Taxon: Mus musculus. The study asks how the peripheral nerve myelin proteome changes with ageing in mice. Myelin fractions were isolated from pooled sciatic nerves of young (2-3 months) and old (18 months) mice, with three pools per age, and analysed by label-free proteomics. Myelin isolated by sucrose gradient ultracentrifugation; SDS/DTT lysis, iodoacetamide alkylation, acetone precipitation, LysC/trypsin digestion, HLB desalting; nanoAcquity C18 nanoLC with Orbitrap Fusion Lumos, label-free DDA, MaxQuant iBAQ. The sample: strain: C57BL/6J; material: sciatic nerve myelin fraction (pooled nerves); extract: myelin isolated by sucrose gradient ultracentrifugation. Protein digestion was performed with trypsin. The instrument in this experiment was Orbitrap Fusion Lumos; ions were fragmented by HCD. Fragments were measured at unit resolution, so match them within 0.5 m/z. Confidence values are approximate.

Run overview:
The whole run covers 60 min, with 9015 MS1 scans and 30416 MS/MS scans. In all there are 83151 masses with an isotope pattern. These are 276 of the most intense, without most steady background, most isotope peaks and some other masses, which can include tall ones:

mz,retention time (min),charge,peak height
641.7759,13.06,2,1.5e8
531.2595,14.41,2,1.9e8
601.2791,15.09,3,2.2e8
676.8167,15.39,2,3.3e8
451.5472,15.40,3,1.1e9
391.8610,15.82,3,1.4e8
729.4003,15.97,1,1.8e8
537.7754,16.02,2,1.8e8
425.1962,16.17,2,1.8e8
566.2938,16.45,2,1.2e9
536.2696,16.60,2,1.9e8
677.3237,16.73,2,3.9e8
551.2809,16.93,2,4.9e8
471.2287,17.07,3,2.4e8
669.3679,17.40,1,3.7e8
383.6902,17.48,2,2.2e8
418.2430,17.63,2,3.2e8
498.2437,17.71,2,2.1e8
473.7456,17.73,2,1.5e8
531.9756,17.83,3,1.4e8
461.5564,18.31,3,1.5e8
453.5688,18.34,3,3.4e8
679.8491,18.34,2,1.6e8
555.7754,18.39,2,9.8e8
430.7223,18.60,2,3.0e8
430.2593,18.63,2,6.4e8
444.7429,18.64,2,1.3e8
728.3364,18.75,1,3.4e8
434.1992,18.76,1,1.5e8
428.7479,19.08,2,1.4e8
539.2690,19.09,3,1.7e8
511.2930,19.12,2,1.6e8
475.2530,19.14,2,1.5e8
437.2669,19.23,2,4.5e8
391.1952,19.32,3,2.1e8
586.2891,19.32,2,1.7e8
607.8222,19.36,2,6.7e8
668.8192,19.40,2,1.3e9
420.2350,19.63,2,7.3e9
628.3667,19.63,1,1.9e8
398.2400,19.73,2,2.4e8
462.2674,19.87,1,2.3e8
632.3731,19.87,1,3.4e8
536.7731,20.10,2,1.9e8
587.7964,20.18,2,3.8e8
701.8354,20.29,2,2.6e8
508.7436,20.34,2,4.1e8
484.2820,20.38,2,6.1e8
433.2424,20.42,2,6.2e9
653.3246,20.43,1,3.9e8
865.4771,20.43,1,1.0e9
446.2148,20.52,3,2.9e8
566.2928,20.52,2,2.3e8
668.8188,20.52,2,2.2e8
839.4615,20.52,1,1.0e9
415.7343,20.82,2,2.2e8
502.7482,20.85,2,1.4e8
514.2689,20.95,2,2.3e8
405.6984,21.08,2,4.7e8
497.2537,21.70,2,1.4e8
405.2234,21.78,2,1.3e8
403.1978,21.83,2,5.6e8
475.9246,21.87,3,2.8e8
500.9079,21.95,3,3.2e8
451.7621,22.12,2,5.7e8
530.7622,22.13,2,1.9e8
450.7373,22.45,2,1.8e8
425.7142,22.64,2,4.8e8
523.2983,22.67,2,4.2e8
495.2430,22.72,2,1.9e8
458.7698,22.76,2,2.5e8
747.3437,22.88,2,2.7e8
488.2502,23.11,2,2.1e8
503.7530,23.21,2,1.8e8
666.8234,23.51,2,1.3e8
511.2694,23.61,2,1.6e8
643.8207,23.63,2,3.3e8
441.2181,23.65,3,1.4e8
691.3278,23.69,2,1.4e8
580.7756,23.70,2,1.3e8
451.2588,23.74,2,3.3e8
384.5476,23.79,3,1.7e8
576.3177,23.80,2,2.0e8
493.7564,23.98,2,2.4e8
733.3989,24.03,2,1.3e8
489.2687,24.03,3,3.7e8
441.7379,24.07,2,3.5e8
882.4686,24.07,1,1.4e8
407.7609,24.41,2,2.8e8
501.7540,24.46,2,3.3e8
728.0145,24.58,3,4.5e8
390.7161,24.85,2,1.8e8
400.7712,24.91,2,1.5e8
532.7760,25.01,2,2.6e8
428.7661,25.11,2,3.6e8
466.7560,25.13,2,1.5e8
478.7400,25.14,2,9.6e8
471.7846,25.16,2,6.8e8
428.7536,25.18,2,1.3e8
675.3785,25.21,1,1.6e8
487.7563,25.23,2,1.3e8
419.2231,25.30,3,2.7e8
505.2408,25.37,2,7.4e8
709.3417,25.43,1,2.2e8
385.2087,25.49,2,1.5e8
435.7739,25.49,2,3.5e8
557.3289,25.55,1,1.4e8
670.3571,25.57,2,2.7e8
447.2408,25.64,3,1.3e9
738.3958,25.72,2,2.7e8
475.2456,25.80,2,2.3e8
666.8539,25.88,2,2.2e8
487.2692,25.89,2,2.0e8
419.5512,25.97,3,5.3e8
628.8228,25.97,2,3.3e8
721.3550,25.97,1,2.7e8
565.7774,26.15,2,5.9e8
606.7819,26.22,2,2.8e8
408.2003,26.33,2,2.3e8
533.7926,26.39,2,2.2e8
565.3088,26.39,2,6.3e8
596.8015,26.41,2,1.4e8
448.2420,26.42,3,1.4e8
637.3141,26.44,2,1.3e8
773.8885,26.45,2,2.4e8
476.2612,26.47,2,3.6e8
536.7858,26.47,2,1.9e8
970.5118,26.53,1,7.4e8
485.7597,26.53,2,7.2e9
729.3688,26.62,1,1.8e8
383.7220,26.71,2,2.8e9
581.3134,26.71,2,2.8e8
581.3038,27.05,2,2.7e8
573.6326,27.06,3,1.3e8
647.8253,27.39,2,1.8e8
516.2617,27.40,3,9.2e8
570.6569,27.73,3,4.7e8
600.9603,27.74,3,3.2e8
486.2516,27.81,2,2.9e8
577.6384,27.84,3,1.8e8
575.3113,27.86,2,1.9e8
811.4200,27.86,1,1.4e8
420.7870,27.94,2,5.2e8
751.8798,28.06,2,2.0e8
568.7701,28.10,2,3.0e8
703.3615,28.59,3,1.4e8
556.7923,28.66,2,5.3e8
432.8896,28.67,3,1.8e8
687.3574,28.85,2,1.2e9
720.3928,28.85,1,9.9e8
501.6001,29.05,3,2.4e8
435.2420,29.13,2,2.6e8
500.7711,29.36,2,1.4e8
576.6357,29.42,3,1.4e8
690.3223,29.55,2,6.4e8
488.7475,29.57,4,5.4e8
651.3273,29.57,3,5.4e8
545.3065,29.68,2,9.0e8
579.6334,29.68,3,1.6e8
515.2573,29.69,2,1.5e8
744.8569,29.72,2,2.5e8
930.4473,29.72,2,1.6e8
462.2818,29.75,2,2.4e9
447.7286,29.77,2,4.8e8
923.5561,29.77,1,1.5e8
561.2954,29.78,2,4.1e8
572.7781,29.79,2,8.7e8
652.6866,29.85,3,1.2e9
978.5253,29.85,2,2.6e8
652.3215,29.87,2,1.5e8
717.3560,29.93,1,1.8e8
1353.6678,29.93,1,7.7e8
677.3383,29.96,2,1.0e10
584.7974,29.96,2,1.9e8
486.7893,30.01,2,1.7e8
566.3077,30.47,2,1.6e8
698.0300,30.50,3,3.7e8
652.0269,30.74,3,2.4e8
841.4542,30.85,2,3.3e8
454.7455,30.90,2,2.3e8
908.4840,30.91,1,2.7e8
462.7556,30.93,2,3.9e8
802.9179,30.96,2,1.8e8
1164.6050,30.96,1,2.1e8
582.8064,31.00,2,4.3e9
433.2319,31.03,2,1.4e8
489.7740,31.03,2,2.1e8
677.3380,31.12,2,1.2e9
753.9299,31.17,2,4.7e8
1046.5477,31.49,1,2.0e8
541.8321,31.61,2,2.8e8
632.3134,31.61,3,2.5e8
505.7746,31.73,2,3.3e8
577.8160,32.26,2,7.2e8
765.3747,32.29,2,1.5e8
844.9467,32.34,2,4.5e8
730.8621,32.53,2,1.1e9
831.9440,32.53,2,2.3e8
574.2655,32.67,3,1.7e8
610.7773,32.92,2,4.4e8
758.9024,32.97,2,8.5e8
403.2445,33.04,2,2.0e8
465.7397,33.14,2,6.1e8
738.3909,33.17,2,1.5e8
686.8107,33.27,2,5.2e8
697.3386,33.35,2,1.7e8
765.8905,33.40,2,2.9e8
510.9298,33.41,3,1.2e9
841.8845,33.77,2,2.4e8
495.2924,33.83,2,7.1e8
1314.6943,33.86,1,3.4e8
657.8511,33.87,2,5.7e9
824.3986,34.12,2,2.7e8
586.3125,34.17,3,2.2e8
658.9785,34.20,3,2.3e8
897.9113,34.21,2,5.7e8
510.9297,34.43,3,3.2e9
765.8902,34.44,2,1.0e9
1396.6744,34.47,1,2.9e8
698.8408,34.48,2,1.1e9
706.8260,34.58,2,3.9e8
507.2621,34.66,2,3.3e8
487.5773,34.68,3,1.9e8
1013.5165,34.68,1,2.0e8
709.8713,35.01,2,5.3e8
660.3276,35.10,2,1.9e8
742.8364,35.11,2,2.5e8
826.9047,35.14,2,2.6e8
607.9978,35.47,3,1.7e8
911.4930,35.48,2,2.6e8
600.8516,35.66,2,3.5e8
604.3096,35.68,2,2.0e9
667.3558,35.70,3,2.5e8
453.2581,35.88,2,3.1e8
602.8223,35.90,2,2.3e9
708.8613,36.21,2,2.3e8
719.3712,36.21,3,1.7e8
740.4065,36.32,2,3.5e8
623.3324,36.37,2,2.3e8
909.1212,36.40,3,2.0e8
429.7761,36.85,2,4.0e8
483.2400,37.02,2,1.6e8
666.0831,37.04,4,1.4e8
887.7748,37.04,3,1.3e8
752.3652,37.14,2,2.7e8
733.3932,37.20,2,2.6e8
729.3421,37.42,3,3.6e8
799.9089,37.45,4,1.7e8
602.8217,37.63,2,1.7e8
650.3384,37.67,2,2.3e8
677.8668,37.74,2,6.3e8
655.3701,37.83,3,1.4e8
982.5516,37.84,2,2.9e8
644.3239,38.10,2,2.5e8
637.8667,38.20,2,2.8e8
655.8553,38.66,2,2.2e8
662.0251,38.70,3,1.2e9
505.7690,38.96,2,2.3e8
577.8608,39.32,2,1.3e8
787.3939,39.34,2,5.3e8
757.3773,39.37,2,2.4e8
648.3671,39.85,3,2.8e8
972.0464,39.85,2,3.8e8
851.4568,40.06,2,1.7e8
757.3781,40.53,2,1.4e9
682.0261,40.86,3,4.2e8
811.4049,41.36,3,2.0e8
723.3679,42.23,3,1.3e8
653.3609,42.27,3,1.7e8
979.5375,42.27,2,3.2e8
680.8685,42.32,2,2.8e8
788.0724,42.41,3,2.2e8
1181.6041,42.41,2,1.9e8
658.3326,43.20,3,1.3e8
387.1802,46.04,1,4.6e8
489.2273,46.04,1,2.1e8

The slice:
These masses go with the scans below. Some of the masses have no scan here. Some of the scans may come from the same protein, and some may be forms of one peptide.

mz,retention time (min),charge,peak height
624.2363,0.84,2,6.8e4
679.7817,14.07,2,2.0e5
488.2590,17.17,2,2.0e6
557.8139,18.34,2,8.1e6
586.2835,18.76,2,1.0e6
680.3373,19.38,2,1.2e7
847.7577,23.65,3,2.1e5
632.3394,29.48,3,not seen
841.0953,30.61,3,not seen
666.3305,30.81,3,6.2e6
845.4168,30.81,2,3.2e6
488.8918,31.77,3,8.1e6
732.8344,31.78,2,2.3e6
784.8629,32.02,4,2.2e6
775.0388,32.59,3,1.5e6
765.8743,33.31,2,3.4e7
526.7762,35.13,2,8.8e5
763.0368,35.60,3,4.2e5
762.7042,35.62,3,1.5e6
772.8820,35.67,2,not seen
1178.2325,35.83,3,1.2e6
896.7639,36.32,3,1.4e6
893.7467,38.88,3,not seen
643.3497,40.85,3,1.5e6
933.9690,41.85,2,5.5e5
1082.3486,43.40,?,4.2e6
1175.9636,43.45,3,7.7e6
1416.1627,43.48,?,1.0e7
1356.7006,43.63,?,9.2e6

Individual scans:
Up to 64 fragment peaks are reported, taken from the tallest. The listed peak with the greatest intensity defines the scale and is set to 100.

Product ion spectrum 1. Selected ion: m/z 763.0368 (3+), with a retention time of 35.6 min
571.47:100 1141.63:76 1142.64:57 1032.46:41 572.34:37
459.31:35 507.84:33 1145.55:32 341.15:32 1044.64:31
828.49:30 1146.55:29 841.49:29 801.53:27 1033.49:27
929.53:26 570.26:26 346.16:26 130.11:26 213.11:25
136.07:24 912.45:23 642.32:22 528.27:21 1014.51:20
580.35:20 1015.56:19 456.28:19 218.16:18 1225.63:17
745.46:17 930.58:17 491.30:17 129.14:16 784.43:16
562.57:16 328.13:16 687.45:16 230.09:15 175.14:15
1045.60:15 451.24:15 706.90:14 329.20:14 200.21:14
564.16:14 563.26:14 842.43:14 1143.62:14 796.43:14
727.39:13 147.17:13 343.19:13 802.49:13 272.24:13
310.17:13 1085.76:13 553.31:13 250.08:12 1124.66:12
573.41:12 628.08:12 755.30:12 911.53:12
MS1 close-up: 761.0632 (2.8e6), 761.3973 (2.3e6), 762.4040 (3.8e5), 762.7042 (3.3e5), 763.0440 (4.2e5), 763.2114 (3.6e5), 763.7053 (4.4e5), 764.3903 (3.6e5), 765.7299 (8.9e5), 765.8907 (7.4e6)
Annotation: y1 +K at 147.17, y2 +A at 218.16, y3 +Q at 346.16, y4 +I at 459.31, y6 +DI at 687.45, y7 +N at 801.53, y8 +Q at 929.53, y9 +D at 1044.64, y10 +P at 1141.63, y10++ at 571.47, y11++ +L at 628.08, b4 at 528.27, b5 +N at 642.32, b6 +W at 828.49, b8 +TC at 1032.46, b9 +L at 1145.55, y1-H2O at 129.14, y1-NH3 at 130.11, y2-H2O at 200.21, y7-NH3 at 784.43, b8-H2O at 1014.51, a2 at 250.08, y8-H2O or b7-H2O at 911.53, b7-NH3 or y8-NH3 at 912.45, immonium Y at 136.07, y7 isotope at 802.49, y8 isotope at 930.58, b8 isotope at 1033.49, y9 isotope at 1045.60, y10 isotope at 1142.64, b9 isotope at 1146.55
Top candidate: NYLHNWTCLPDQNDIIQAK as its M+1 isotope
Confidence: confident
From: Nebulin (Neb, A0A571BF58)

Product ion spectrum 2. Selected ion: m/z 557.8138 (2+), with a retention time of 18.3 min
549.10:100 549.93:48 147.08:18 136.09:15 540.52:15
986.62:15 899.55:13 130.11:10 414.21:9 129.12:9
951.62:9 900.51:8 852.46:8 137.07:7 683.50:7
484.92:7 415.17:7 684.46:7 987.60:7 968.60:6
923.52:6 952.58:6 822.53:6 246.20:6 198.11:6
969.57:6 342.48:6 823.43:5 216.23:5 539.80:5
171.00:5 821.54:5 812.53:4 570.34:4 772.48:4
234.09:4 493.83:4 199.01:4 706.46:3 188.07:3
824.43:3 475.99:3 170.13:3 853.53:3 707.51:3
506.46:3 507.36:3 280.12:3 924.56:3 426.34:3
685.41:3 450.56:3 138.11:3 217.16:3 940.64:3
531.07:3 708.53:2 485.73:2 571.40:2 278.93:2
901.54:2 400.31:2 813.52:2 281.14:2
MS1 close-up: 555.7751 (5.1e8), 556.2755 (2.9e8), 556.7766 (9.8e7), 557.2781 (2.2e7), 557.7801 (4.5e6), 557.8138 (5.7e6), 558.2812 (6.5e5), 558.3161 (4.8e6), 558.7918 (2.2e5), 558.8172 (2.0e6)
Annotation: y1 +K at 147.08, y2 +V at 246.20, y5 +RPA at 570.34, y6 +L at 683.50, y7 +E at 812.53, y8 +S at 899.55, y9 +S at 986.62, y9++ at 493.83, b2 +QS at 216.23, y1-H2O at 129.12, y1-NH3 at 130.11, b2-H2O at 198.11, b8-NH3 at 852.46, b9-NH3 at 951.62, a2 at 188.07, b4-H2O or y4 at 414.21, precursor-H2O++ at 549.10, y7 isotope at 813.52, b8-NH3 isotope at 853.53, y8 isotope at 900.51, b9-NH3 isotope at 952.58, y9 isotope at 987.60
Top candidate: QSSELRPAVK
Confidence: confident
From: Myelin protein P0 (Mpz, A0A5F8MPM4)

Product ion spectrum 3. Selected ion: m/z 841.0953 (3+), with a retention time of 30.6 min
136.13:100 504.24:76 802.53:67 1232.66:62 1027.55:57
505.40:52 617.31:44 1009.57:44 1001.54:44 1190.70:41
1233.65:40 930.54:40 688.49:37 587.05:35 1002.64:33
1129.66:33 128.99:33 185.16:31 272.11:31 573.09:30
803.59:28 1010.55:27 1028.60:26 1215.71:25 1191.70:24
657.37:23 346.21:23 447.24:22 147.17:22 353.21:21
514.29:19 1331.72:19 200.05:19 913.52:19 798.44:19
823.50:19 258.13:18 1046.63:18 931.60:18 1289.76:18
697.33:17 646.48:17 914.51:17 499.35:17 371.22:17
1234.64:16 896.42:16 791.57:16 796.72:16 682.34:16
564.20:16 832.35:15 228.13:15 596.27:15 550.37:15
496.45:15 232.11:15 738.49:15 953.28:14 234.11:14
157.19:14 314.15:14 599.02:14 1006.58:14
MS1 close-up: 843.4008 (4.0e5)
Annotation: y1 +K at 147.17, y3 +AQ at 346.21, y4 +T at 447.24, y5 +G at 504.24, y6 +L at 617.31, y7 +A at 688.49, y8 +N at 802.53, y9 +Q at 930.54, y10 +A at 1001.54, y11 +Q at 1129.66, y12 +C at 1232.66, y13 +V at 1331.72, b2 +IA at 185.16, b3 +S at 272.11, b4 +V at 371.22, b5 +K at 499.35, b11 at 1027.55, b11++ at 514.29, b12 +Y at 1190.70, b13 +V at 1289.76, b14++ +C at 697.33, b16++ +QA at 796.72, b19++ +QNA at 953.28, y9-NH3 at 913.52, y13-H2O++ at 657.37, b4-H2O at 353.21, b12-H2O++ at 587.05, a2 at 157.19, b6 or b12++ at 596.27, b8 or y15++ at 798.44, b20++ or b11-H2O at 1009.57, immonium Y at 136.13, y8 isotope at 803.59, y9 isotope at 931.60, y10 isotope at 1002.64, b11 isotope at 1028.60, b12 isotope at 1191.70, y12 isotope at 1233.65
Top candidate: IASVKPSDAGTYVCQAQNALGTAQK
Confidence: confident
From: Basement membrane-specific heparan sulfate proteoglycan core protein (Hspg2, Q05793)

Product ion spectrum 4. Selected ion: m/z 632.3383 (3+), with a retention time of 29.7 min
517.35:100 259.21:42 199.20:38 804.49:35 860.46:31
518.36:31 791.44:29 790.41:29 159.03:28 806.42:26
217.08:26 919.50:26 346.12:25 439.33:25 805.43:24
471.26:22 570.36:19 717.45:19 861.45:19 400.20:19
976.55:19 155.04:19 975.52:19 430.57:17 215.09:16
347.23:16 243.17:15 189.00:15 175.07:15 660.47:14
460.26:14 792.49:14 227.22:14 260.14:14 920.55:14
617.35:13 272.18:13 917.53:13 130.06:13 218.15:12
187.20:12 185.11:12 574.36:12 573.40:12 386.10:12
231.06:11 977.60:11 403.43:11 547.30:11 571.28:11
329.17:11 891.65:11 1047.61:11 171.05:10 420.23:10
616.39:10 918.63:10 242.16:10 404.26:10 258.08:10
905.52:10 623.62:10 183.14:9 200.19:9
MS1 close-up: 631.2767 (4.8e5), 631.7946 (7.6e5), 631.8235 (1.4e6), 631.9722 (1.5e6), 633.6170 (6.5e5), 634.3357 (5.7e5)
Annotation: y5 at 573.40, y6 +S at 660.47, y7 +M at 791.44, y8 +Q at 919.50, y16++ at 891.65, b2 +IL at 227.22, b7 at 806.42, b8 +V at 905.52, b9 +A at 976.55, y1-NH3 at 130.06, y3-H2O at 329.17, a2 at 199.20, y4 or y8++ at 460.26, y7 isotope at 792.49, y8 isotope at 920.55, b9 isotope at 977.60
Top candidate: ILEAHQNVAQMSLIEAK
Confidence: confident
From: Fermitin family homolog 2 (Fermt2, Q8CIB5)

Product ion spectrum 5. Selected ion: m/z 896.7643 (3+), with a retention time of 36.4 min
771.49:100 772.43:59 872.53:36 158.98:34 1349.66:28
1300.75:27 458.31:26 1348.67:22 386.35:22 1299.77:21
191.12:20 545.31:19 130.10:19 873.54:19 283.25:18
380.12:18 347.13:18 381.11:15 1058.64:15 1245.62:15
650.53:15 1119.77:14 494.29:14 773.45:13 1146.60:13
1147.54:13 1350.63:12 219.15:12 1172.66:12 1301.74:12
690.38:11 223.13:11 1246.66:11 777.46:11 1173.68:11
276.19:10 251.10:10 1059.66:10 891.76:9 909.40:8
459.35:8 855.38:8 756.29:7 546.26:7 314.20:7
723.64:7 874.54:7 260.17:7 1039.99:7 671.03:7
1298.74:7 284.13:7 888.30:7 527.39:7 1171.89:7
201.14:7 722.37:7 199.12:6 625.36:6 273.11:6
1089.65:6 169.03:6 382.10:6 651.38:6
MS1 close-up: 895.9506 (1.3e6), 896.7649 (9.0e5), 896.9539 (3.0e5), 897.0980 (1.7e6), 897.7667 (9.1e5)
Annotation: y2 +IK at 260.17, y4 +PT at 458.31, y5 +S at 545.31, y7 +PE at 771.49, y7++ at 386.35, y8 +T at 872.53, y9 +W at 1058.64, y10 +N at 1172.66, y12++ +PA at 671.03, y21++ at 1171.89, b2 +AF at 219.15, b3 +Q at 347.13, b4 +F at 494.29, b10 at 1146.60, b11 +V at 1245.62, b12 +C at 1348.67, b13++ +P at 723.64, y1-NH3 at 130.10, y5-H2O at 527.39, b2-H2O at 201.14, a2 at 191.12, immonium W at 158.98, y4 isotope at 459.35, y5 isotope at 546.26, y7 isotope at 772.43, y8 isotope at 873.54, y9 isotope at 1059.66, y10 isotope at 1173.68, b11 isotope at 1246.66
Top candidate: AFQFVETHGEVCPANWTPESPTIK
Confidence: confident
From: Thioredoxin-dependent peroxide reductase, mitochondrial (Prdx3, P20108)

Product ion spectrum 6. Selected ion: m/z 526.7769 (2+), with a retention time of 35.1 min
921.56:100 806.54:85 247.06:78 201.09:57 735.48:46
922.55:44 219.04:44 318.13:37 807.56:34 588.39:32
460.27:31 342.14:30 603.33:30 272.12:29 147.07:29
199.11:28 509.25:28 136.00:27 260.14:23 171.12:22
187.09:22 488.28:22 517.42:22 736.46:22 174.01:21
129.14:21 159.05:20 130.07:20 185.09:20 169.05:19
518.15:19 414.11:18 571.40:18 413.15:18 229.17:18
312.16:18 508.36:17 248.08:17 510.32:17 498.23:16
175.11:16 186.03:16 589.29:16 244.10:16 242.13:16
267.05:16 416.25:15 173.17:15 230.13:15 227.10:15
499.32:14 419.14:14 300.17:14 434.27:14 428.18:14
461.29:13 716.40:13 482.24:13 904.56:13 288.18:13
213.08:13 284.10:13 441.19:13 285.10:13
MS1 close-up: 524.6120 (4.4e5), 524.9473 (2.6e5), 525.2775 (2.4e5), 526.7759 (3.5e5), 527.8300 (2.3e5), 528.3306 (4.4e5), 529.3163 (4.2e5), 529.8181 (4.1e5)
Annotation: y1 +K at 147.07, y2 +L at 260.14, y4 +SI at 460.27, y5 +Q at 588.39, y6 +F at 735.48, y7 +A at 806.54, y8 +D at 921.56, b2 +MD at 247.06, b3 +A at 318.13, y1-H2O at 129.14, y5-NH3 at 571.40, b2-H2O at 229.17, b3-H2O at 300.17, a2 at 219.04, y5 isotope at 589.29, y6 isotope at 736.46, y7 isotope at 807.56, y8 isotope at 922.55
Top candidate: MDAFQSILK
Confidence: confident
From: Calcium homeostasis modulator protein 5 (Calhm5, Q8R100)

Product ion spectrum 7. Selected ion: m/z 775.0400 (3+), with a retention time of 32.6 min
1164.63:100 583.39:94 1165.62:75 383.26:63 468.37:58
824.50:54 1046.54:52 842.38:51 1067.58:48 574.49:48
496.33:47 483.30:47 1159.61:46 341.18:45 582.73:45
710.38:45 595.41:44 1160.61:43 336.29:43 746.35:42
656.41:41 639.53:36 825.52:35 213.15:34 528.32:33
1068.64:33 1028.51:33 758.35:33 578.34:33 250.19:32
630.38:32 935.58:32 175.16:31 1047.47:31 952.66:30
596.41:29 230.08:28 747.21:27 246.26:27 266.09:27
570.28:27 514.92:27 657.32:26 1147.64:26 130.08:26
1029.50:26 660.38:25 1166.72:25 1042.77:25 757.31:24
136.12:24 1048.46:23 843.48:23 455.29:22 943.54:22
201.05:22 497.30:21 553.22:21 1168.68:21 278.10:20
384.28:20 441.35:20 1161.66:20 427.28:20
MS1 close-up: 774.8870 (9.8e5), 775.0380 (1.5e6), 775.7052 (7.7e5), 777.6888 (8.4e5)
Annotation: y1 +R at 175.16, y2 +A at 246.26, y3 +H at 383.26, y4 +I at 496.33, y5 +V at 595.41, y6 +D at 710.38, y7 +N at 824.50, y8 +Q at 952.66, y9 +D at 1067.58, y10 +P at 1164.63, y10++ at 582.73, y11++ +L at 639.53, b2 +NY at 278.10, b4 +LH at 528.32, b5 +Q at 656.41, b6 +W at 842.38, b7 +T at 943.54, b8 +C at 1046.54, b9 +L at 1159.61, y10-NH3 at 1147.64, b8-H2O at 1028.51, a2 at 250.19, immonium Y at 136.12, y3 isotope at 384.28, y4 isotope at 497.30, y7 isotope at 825.52, b6 isotope at 843.48, b8 isotope at 1047.47, y9 isotope at 1068.64, b9 isotope at 1160.61, y10 isotope at 1165.62
Top candidate: NYLHQWTCLPDQNDVIHAR
Confidence: confident
From: Nebulin (Neb, A0A571BF58)

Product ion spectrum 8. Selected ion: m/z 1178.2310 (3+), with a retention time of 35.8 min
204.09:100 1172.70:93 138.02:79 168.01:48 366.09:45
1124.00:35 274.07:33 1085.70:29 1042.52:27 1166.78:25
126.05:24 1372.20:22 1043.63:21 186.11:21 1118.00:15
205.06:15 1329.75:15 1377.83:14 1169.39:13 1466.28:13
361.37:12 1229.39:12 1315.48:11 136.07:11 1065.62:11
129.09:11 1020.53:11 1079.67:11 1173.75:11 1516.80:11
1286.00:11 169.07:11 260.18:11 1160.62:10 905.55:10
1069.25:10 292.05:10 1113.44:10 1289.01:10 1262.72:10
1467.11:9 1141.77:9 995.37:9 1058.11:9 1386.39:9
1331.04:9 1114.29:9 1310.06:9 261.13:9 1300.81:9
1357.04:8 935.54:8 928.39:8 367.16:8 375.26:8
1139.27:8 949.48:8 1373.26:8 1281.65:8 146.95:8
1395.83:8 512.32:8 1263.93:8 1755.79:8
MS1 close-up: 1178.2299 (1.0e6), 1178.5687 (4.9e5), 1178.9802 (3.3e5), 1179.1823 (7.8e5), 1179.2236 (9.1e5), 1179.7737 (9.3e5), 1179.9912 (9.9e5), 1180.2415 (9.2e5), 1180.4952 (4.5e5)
Annotation: y1 +K at 146.95, y2 +I at 260.18, y3 +T at 361.37, y8 at 905.55, y9 +H at 1042.52, y10 +V at 1141.77, y13 +NNF at 1516.80, y18++ at 1069.25, y28+++ at 1124.00, b3 +YPN at 375.26, b7 at 928.39, b11 at 1395.83, b17++ at 1065.62, b23+++ at 949.48, b26+++ +VNI at 1058.11, y1-H2O at 129.09, b10-H2O at 1262.72, b14-H2O at 1755.79, b15-H2O++ at 935.54, b18-H2O++ at 1113.44, immonium Y at 136.07, y9 isotope at 1043.63
Top candidate: YPNQVYYRPVDQYSNQNNFVHDCVNITIK as its M+1 isotope
Confidence: likely
Also possible: YPNQVYYRPVDQYSN(deam)QNNFVHDCVNITIK [unlikely]
Deamidation and a 13C precursor both add about 1 Da.
From: Major prion protein (Prnp, P04925), if the peptide is right

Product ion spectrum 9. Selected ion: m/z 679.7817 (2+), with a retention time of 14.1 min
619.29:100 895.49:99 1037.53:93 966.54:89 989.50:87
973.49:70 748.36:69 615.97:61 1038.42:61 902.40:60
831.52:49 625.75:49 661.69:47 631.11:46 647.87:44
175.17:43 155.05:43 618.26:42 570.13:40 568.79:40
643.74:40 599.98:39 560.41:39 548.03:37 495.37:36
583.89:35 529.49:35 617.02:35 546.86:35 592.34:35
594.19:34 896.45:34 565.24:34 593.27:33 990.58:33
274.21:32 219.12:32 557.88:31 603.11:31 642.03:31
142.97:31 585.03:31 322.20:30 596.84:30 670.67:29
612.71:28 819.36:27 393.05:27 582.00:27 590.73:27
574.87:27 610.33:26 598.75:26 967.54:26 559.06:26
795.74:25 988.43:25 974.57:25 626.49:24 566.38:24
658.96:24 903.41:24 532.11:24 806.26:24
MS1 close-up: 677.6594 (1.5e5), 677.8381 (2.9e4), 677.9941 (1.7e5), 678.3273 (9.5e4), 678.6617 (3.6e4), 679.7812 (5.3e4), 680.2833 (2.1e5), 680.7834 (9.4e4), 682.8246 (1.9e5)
Annotation: y2 +VR at 274.21, y5 +SEE at 619.29, y6 +E at 748.36, y7 +M(ox) at 895.49, y8 +A at 966.54, y9 +A at 1037.53, b3 +SSM(ox) at 322.20, y1 or b2 at 175.17, precursor-H2O++ at 670.67, y7 isotope at 896.45, y8 isotope at 967.54, y9 isotope at 1038.42
Top candidate: SSM(ox)AAM(ox)ESEEVR
Confidence: confident
From: Calcium homeostasis modulator protein 5 (Calhm5, Q8R100)

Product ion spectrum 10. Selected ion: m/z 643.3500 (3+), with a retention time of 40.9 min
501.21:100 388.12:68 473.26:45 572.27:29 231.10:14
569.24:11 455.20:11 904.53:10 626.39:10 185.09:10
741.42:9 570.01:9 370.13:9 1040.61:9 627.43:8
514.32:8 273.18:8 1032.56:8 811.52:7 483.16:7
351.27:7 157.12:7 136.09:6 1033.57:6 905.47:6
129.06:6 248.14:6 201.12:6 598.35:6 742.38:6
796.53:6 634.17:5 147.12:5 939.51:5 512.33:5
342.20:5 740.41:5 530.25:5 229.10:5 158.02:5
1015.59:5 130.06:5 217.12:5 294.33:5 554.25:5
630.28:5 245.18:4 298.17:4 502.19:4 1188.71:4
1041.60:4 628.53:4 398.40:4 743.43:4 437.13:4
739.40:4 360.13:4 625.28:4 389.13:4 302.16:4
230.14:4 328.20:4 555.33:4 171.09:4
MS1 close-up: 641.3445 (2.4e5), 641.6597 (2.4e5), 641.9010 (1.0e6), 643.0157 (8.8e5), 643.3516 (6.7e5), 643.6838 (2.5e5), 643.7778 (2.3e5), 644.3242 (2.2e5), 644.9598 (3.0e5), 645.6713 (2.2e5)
Annotation: y1 +K at 147.12, y2 +F at 294.33, y3 +G at 351.27, y4 +Y at 514.32, y5 +L at 627.43, y6 +N at 741.42, y7 +Y at 904.53, y8 +Q at 1032.56, y10 +GV at 1188.71, b2 +LA at 185.09, b3 +L at 298.17, b7 at 626.39, b8 +L at 739.40, b9 +G at 796.53, b11++ +VQ at 512.33, a2 at 157.12, immonium Y at 136.09, y5 isotope at 628.53, y6 isotope at 742.38, y7 isotope at 905.47
Top candidate: LALEGAALGVQYNLYGFK as its M+1 isotope
Confidence: confident
From: Gap junction gamma-3 protein (Gjc3, Q921C1)

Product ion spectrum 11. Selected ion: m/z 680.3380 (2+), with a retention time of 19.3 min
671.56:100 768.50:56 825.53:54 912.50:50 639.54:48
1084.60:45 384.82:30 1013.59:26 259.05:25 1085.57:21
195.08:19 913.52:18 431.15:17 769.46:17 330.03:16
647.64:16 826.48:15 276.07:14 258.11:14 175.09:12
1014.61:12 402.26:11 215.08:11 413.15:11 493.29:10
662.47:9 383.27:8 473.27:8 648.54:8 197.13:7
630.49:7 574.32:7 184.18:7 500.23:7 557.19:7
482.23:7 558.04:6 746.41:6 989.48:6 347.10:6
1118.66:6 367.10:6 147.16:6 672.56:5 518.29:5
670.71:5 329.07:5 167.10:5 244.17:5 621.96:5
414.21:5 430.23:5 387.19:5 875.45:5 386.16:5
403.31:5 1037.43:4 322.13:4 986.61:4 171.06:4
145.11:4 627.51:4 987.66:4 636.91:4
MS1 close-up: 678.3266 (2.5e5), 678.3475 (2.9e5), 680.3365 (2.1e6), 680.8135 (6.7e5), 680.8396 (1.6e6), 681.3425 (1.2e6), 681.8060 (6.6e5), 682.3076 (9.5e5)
Annotation: y1 +R at 175.09, y4 +GGL at 402.26, y5 +A at 473.27, y8 +PPT at 768.50, y8++ at 384.82, y9 +G at 825.53, y9++ at 413.15, y10 +S at 912.50, y11 +T at 1013.59, y12 +A at 1084.60, b2 +QM(ox) at 276.07, b3 +A at 347.10, b2-H2O at 258.11, b2-NH3 at 259.05, b3-H2O at 329.07, b3-NH3 at 330.03, b4-H2O at 430.23, b4-NH3 at 431.15, b5-NH3 at 518.29, precursor-H2O++ at 671.56, y8 isotope at 769.46, y9 isotope at 826.48, y10 isotope at 913.52, y11 isotope at 1014.61, y12 isotope at 1085.57
Top candidate: QM(ox)ATSGPPTAGGLR
Confidence: confident
From: Small VCP/p97-interacting protein (Svip, Q3UZP4)

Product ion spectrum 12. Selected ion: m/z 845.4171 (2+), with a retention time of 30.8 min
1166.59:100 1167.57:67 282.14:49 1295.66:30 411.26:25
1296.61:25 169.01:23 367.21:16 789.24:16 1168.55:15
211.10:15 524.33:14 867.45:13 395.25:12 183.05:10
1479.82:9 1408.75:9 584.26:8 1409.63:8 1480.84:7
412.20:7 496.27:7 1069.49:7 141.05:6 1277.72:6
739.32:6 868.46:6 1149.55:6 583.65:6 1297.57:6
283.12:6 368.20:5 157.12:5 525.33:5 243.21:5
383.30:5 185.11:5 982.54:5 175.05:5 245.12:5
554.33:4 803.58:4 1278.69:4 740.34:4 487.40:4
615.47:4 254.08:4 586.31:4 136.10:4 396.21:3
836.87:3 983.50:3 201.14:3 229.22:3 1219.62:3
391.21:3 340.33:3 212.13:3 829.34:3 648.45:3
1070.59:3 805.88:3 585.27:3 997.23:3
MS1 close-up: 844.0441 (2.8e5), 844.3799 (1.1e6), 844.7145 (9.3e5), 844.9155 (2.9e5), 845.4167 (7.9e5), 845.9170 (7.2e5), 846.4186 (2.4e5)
Annotation: y1 +R at 175.05, y3 +LC at 391.21, y4 +Y at 554.33, y6 +GQ at 739.32, y7 +Q at 867.45, y8 +D at 982.54, y9 +S at 1069.49, y10 +P at 1166.59, y10++ at 584.26, y11 +E at 1295.66, y11++ at 648.45, y12 +I at 1408.75, y13 +A at 1479.82, y14++ +P at 789.24, b2 +LP at 211.10, b3 +A at 282.14, b4 +I at 395.25, b5 +E at 524.33, y1-H2O at 157.12, y10-NH3 at 1149.55, y11-H2O at 1277.72, a2 at 183.05, a3 at 254.08, a4 at 367.21, a5 at 496.27, immonium Y at 136.10, b4 isotope at 396.21, b5 isotope at 525.33, y7 isotope at 868.46, y8 isotope at 983.50, y9 isotope at 1070.59, y10 isotope at 1167.57, y11 isotope at 1296.61, y12 isotope at 1409.63, y13 isotope at 1480.84
Top candidate: LPAIEPSDQGQYLCR
Confidence: confident
From: Basement membrane-specific heparan sulfate proteoglycan core protein (Hspg2, Q05793)

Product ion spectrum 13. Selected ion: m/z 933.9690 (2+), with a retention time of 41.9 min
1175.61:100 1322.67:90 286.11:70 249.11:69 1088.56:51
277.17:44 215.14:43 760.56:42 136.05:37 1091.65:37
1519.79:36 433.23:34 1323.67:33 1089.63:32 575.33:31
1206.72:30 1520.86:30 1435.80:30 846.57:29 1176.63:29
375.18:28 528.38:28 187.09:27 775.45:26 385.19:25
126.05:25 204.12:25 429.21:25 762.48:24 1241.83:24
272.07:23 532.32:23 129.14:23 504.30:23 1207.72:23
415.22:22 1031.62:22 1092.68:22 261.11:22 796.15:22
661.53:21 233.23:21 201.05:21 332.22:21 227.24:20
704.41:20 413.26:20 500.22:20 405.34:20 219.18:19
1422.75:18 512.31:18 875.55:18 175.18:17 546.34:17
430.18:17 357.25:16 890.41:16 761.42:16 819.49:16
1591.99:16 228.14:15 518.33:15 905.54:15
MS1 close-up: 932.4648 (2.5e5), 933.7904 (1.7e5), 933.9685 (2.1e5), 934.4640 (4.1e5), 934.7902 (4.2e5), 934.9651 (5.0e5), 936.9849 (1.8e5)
Annotation: y1 +R at 175.18, y3 +PL at 385.19, y4 +F at 532.32, y6 +TE at 762.48, y7 +L at 875.55, y9 +SE at 1091.65, y9++ at 546.34, y10 +D at 1206.72, y12 +CL at 1422.75, y13 +P at 1519.79, y13++ at 760.56, y14++ +A at 796.15, b2 +YI at 277.17, a2 at 249.11, y5 or b6 at 661.53, y9 isotope at 1092.68, y10 isotope at 1207.72, y13 isotope at 1520.86
Top candidate: YIAPCLDSELTEFPLR
Confidence: confident
From: SPARC (Sparc, P07214)

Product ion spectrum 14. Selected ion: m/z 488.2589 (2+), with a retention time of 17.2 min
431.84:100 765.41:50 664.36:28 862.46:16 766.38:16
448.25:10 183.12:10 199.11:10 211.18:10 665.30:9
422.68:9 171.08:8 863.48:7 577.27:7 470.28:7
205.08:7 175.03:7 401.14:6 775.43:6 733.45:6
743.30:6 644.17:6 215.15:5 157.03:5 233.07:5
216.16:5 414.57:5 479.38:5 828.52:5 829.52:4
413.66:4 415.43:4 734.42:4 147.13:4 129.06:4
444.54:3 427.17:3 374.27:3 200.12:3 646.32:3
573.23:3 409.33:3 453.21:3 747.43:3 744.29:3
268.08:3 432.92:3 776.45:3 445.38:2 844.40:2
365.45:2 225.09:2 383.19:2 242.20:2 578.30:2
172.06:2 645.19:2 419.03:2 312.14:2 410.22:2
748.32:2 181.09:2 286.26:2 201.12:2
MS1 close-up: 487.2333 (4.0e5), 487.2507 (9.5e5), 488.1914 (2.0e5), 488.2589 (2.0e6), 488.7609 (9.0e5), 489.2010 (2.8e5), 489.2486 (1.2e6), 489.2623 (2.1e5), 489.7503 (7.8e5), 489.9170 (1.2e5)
Annotation: y4 at 448.25, y5 +E at 577.27, y6 +S at 664.36, y7 +T at 765.41, y8 +P at 862.46, y8++ at 431.84, b2 +LP at 211.18, b3 +T at 312.14, y6-H2O at 646.32, y7-H2O at 747.43, y8-H2O at 844.40, y8-H2O++ at 422.68, a2 at 183.12, y5 isotope at 578.30, y6 isotope at 665.30, y7 isotope at 766.38, y8 isotope at 863.48
Top candidate: LPTSESSVR
Confidence: confident
From: Gap junction gamma-3 protein (Gjc3, Q921C1)

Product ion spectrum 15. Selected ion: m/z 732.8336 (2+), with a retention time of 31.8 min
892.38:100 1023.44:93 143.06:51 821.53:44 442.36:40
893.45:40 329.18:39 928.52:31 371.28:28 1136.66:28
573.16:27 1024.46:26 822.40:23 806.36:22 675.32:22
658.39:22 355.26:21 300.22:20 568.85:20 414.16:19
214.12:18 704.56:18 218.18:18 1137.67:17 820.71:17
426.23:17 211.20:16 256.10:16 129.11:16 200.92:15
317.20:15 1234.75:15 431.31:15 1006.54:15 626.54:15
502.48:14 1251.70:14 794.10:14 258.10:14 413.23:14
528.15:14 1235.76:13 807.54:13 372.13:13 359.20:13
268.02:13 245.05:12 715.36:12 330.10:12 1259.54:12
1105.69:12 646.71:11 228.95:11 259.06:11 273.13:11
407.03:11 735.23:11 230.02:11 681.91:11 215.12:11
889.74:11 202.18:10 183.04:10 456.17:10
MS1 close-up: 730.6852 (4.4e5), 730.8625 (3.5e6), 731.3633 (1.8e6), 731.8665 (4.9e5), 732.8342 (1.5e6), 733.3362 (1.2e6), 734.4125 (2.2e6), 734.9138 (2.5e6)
Annotation: y2 +AK at 218.18, y3 +H at 355.26, y4 +A at 426.23, y6 +CE at 658.39, y7 +Y at 821.53, y8 +A at 892.38, y9 +M at 1023.44, y10 +L at 1136.66, y10++ at 568.85, y11 +D at 1251.70, y11++ at 626.54, b2 +AA at 143.06, b3 +A at 214.12, b4 +D at 329.18, b5 +L at 442.36, b6 +M at 573.16, y1-H2O at 129.11, y7 isotope at 822.40, y8 isotope at 893.45, y9 isotope at 1024.46, y10 isotope at 1137.67
Top candidate: AAADLMAYCEAHAK
Confidence: confident
From: Guanine nucleotide-binding protein G(I)/G(S)/G(O) subunit gamma-2 (Gng2, P63213)

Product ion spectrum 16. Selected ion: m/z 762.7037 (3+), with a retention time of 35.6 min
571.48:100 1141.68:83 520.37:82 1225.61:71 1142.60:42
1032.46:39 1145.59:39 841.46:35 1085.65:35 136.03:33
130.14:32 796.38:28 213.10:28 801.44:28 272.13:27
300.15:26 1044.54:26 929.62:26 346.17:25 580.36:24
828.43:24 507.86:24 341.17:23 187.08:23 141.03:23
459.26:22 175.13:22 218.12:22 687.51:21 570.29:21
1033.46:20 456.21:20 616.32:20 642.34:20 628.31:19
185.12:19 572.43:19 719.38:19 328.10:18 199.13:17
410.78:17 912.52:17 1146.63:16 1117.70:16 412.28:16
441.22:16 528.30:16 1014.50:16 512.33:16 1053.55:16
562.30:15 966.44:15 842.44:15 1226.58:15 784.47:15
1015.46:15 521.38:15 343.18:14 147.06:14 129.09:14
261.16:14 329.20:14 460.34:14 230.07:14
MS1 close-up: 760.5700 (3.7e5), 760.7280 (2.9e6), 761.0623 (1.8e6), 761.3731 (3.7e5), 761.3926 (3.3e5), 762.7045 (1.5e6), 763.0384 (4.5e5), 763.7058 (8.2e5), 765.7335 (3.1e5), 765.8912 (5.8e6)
Annotation: y1 +K at 147.06, y2 +A at 218.12, y3 +Q at 346.17, y4 +I at 459.26, y5 +I at 572.43, y6 +D at 687.51, y7 +N at 801.44, y8 +Q at 929.62, y9 +D at 1044.54, y10 +P at 1141.68, y10++ at 571.48, b4 at 528.30, b5 +N at 642.34, b6 +W at 828.43, b8 +TC at 1032.46, b9 +L at 1145.59, y1-NH3 at 130.14, y7-NH3 at 784.47, b2-NH3 at 261.16, b8-H2O at 1014.50, y8-NH3 or b7-NH3 at 912.52, immonium Y at 136.03, b8 isotope at 1033.46, y10 isotope at 1142.60, b9 isotope at 1146.63
Top candidate: NYLHNWTCLPDQNDIIQAK
Confidence: confident
From: Nebulin (Neb, A0A571BF58)

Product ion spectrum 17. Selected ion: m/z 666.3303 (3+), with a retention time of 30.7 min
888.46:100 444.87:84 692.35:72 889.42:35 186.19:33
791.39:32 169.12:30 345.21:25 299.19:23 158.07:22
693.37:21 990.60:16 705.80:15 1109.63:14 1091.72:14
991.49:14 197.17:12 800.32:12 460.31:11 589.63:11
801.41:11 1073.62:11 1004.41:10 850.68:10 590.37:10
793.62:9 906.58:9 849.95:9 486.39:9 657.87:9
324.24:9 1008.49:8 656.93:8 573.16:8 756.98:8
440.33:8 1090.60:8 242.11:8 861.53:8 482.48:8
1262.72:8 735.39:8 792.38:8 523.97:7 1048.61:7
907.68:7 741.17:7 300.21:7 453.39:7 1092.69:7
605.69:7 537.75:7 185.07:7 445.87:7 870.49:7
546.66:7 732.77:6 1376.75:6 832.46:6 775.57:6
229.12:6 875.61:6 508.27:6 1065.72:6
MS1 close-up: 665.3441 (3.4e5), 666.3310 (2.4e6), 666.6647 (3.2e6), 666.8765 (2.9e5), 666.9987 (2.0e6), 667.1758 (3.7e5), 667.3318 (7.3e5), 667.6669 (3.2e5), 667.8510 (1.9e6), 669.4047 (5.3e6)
Annotation: y3 +IGR at 345.21, y4 +D at 460.31, y6 +CE at 692.35, y7 +V at 791.39, y8 +P at 888.46, y8++ at 444.87, y10 +TT at 1090.60, y12 +DG at 1262.72, y14++ +HL at 756.98, y15++ +S at 800.32, y16++ +V at 849.95, y17++ +L at 906.58, b2 +NA at 186.19, b3 +L at 299.19, b7 at 735.39, b10 +DGT at 1008.49, b11 +T at 1109.63, y8-H2O at 870.49, y9-H2O++ at 486.39, b2-NH3 at 169.12, b8-H2O at 832.46, b10-H2O at 990.60, a2 or y1-NH3 at 158.07, y6 isotope at 693.37, y7 isotope at 792.38, y8 isotope at 889.42
Top candidate: NALVSHLDGTTPVCEDIGR
Confidence: confident
From: Cytochrome b-c1 complex subunit 1, mitochondrial (Uqcrc1, Q9CZ13)

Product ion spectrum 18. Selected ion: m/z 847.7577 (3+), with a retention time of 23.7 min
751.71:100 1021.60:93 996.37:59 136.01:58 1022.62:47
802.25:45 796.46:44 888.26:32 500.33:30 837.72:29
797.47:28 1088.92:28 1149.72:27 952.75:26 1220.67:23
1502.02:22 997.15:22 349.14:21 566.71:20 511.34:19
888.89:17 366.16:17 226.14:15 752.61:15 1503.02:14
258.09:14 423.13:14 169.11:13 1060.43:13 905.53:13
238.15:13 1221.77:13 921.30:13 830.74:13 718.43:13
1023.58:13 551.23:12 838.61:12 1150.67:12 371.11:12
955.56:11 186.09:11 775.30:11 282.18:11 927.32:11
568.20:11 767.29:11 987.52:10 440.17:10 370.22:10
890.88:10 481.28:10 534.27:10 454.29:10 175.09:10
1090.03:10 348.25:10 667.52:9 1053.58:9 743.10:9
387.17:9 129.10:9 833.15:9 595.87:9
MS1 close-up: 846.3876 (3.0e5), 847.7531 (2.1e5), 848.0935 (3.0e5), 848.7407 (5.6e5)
Annotation: y4 at 500.33, y7 +PAK at 796.46, y9 +PQ at 1021.60, y9++ at 511.34, y10 +Q at 1149.72, y11 +A at 1220.67, y12++ +L at 667.52, y14 +PA at 1502.02, y14++ at 751.71, y15++ +T at 802.25, y16++ +A at 837.72, y17++ +T at 888.26, y18++ +E at 952.75, y19++ +S at 996.37, y20++ +Q at 1060.43, y21++ +G at 1088.92, b3 +SDY at 366.16, b4 +G at 423.13, b5 +Q at 551.23, b7 +SE at 767.29, b12-H2O++ at 595.87, y1 or a2 at 175.09, immonium Y at 136.01, y7 isotope at 797.47, y9 isotope at 1022.62, y10 isotope at 1150.67, y11 isotope at 1221.77, y14 isotope at 1503.02
Top candidate: SDYGQSETATPALAQPQPAKPVER
Confidence: confident
From: Nebulin (Neb, A0A571BF58)

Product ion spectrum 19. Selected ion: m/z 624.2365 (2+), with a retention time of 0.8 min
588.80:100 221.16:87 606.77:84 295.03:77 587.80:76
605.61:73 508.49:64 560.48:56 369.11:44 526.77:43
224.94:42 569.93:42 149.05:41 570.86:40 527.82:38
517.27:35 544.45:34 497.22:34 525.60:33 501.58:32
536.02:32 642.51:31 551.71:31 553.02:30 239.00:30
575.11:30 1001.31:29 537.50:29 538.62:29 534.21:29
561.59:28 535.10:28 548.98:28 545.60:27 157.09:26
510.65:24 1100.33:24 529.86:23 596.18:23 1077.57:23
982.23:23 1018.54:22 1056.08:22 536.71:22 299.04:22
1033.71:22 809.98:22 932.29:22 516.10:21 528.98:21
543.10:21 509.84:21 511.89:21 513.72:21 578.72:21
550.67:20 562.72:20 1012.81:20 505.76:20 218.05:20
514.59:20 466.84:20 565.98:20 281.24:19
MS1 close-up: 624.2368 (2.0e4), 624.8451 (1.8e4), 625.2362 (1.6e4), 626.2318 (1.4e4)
Annotation: none made
Top candidate: no peptide assigned

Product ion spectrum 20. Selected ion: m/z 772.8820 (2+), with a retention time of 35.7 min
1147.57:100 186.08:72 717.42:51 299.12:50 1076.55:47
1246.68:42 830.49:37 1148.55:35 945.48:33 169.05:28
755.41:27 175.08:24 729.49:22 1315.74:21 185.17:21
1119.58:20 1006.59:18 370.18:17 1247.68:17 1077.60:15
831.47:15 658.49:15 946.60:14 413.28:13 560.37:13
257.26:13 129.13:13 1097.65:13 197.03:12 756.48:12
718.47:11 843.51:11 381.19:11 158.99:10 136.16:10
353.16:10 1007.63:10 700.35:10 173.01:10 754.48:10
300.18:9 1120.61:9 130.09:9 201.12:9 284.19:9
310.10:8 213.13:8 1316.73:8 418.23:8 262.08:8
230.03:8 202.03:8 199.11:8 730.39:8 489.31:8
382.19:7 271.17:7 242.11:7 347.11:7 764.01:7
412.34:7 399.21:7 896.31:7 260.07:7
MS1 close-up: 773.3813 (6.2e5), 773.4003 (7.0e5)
Annotation: y1 +R at 175.08, y3 +GD at 347.11, y4 +A at 418.23, y5 +A at 489.31, y7 +PM at 717.42, y8 +L at 830.49, y9 +D at 945.48, y10 +M at 1076.55, y11 +A at 1147.57, y12 +V at 1246.68, b2 +GQ at 186.08, b3 +L at 299.12, y7-NH3 at 700.35, b2-NH3 at 169.05, b4-NH3 at 381.19, a3 at 271.17, precursor-H2O++ at 764.01, y7 isotope at 718.47, y8 isotope at 831.47, y9 isotope at 946.60, y10 isotope at 1077.60, y11 isotope at 1148.55, y12 isotope at 1247.68
Top candidate: GQLVAMDLPMAAGDR
Confidence: confident
From: Sodium channel protein type 7 subunit alpha (Scn7a, B1AYL1)

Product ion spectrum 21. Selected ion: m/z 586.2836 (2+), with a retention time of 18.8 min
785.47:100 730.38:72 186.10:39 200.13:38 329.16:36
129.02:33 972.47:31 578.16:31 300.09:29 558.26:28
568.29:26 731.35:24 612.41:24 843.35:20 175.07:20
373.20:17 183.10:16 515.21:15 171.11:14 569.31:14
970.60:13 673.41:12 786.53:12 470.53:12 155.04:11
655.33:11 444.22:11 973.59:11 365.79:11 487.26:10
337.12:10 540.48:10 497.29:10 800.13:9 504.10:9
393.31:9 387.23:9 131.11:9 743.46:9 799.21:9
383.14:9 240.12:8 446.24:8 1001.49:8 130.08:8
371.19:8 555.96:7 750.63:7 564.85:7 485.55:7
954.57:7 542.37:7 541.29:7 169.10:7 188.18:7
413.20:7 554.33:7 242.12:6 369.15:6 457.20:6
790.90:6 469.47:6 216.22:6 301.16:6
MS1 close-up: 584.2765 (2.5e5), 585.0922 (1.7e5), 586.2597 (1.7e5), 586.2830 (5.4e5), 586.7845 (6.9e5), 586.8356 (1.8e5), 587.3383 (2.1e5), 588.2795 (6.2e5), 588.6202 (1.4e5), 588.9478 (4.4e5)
Annotation: y1 +R at 175.07, y6 at 730.38, y6++ at 365.79, y7 +L at 843.35, y8 +E at 972.47, b2 +AQ at 200.13, b3 +E at 329.16, y7-H2O++ at 413.20, y8-H2O at 954.57, b2-NH3 at 183.10, precursor-NH3++ at 578.16, y6 isotope at 731.35, y8 isotope at 973.59
Top candidate: AQELPEEEAR
Confidence: probable
From: Sarcospan (Sspn, Q62147)

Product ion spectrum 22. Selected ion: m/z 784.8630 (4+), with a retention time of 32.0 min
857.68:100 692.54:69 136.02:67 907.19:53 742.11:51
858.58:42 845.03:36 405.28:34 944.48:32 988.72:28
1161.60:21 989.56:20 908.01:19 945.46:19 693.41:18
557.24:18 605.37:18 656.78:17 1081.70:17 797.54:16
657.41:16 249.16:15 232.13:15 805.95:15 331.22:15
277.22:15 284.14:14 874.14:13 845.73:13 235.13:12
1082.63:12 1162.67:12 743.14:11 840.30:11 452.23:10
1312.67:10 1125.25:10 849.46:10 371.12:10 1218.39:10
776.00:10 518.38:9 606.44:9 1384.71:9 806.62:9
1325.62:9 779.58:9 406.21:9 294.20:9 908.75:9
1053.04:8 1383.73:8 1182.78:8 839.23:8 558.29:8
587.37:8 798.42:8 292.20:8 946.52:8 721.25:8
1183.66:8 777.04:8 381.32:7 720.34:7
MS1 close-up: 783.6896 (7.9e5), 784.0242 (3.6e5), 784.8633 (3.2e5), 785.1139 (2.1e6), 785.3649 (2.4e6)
Annotation: y2 +FK at 294.20, y3 +S at 381.32, y4 +A at 452.23, y8 at 944.48, y12 at 1312.67, y12++ at 656.78, y13 +A at 1383.73, y13++ at 692.54, y14++ +V at 742.11, y15++ +Q at 805.95, y16++ +C at 857.68, y17++ +V at 907.19, y18++ +Y at 988.72, y19++ +E at 1053.04, y21++ +SG at 1125.25, y22++ +D at 1182.78, y23++ +A at 1218.39, y24+++ +P at 845.03, y25+++ +S at 874.14, b2 +LY at 277.22, b3 +Q at 405.28, b4 +L at 518.38, b5 +S at 605.37, b11 at 1161.60, b5-H2O at 587.37, a2 at 249.16, y20++ or y9 at 1081.70, immonium Y at 136.02, b3 isotope at 406.21, b5 isotope at 606.44, y8 isotope at 945.46, b11 isotope at 1162.67, y13 isotope at 1384.71
Top candidate: LYQLSPADSGEYVCQVAGSSHPEHEASFK
Confidence: confident
From: Basement membrane-specific heparan sulfate proteoglycan core protein (Hspg2, Q05793)

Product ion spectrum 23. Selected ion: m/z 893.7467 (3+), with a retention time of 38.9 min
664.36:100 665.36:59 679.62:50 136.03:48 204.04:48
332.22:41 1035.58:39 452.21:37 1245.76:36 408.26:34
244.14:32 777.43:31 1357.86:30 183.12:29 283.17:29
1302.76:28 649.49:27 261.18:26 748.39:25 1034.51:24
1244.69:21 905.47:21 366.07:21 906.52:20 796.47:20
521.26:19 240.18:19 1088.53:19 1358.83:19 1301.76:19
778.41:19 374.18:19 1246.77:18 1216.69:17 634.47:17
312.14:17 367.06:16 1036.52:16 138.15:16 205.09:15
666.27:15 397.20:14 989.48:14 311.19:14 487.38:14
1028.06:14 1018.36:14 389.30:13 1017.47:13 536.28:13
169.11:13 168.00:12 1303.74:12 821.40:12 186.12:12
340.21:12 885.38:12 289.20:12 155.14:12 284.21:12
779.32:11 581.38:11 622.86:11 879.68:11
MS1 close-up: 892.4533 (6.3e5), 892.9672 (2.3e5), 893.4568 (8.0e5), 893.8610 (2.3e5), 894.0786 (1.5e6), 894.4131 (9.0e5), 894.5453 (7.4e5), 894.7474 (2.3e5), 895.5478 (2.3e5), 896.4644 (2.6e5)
Annotation: y2 +NR at 289.20, y3 +Y at 452.21, y5 +PD at 664.36, y6 +L at 777.43, y6++ at 389.30, y7 +Q at 905.47, y8 +E at 1034.51, y10 +PI at 1244.69, y10++ at 622.86, y11 +G at 1301.76, b2 +YF at 311.19, y8-NH3 at 1017.47, a2 at 283.17, immonium Y at 136.03, y6 isotope at 778.41
Top candidate: YFYDQCPAVAGYGPIEQLPDYNR
Confidence: confident
From: Cytochrome b-c1 complex subunit 1, mitochondrial (Uqcrc1, Q9CZ13)

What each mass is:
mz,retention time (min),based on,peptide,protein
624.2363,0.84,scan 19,unknown,-
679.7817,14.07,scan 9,SSM(ox)AAM(ox)ESEEVR,Calhm5
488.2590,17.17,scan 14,LPTSESSVR,Gjc3
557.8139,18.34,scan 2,QSSELRPAVK,Mpz
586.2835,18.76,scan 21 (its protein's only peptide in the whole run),AQELPEEEAR,Sspn (rests on one peptide)
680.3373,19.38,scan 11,QM(ox)ATSGPPTAGGLR,Svip
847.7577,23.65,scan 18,SDYGQSETATPALAQPQPAKPVER,Neb
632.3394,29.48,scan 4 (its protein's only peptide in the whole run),ILEAHQNVAQMSLIEAK,Fermt2 (rests on one peptide)
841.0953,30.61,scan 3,IASVKPSDAGTYVCQAQNALGTAQK,Hspg2
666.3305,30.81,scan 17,NALVSHLDGTTPVCEDIGR,Uqcrc1
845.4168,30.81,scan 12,LPAIEPSDQGQYLCR,Hspg2
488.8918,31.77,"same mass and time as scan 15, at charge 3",AAADLMAYCEAHAK,Gng2
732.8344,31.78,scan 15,AAADLMAYCEAHAK,Gng2
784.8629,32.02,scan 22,LYQLSPADSGEYVCQVAGSSHPEHEASFK,Hspg2
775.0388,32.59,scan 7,NYLHQWTCLPDQNDVIHAR,Neb
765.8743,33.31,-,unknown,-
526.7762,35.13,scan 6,MDAFQSILK,Calhm5
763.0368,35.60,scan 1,NYLHNWTCLPDQNDIIQAK as its M+1 isotope,Neb
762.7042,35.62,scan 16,NYLHNWTCLPDQNDIIQAK,Neb
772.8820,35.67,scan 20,GQLVAMDLPMAAGDR,Scn7a
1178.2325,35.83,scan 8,YPNQVYYRPVDQYSNQNNFVHDCVNITIK as its M+1 isotope (uncertain),"Prnp, if the peptide is right"
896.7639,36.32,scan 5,AFQFVETHGEVCPANWTPESPTIK,Prdx3
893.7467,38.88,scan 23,YFYDQCPAVAGYGPIEQLPDYNR,Uqcrc1
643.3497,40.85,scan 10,LALEGAALGVQYNLYGFK as its M+1 isotope,Gjc3
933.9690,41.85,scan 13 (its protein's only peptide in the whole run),YIAPCLDSELTEFPLR,Sparc (rests on one peptide)
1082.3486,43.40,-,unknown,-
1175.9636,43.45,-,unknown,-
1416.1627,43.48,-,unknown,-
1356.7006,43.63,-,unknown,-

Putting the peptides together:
- Scans 1, 7, 16 and 18: 3 peptides of Nebulin (Neb, A0A571BF58). These scans cover residues 40-63, 2621-2639 and 4079-4097 of its 7523 residues.
- Scans 3, 12 and 22: 3 peptides of Basement membrane-specific heparan sulfate proteoglycan core protein (Hspg2, Q05793). These scans cover residues 1919-1933, 2300-2328 and 2493-2517 of its 3707 residues.
- Scans 6 and 9: 2 peptides of Calcium homeostasis modulator protein 5 (Calhm5, Q8R100). These scans cover residues 1-9 and 161-172 of its 309 residues.
- Scans 10 and 14: 2 peptides of Gap junction gamma-3 protein (Gjc3, Q921C1). These scans cover residues 157-174 and 244-252 of its 269 residues.
- Scans 17 and 23: 2 peptides of Cytochrome b-c1 complex subunit 1, mitochondrial (Uqcrc1, Q9CZ13). These scans cover residues 397-415 and 448-470 of its 480 residues.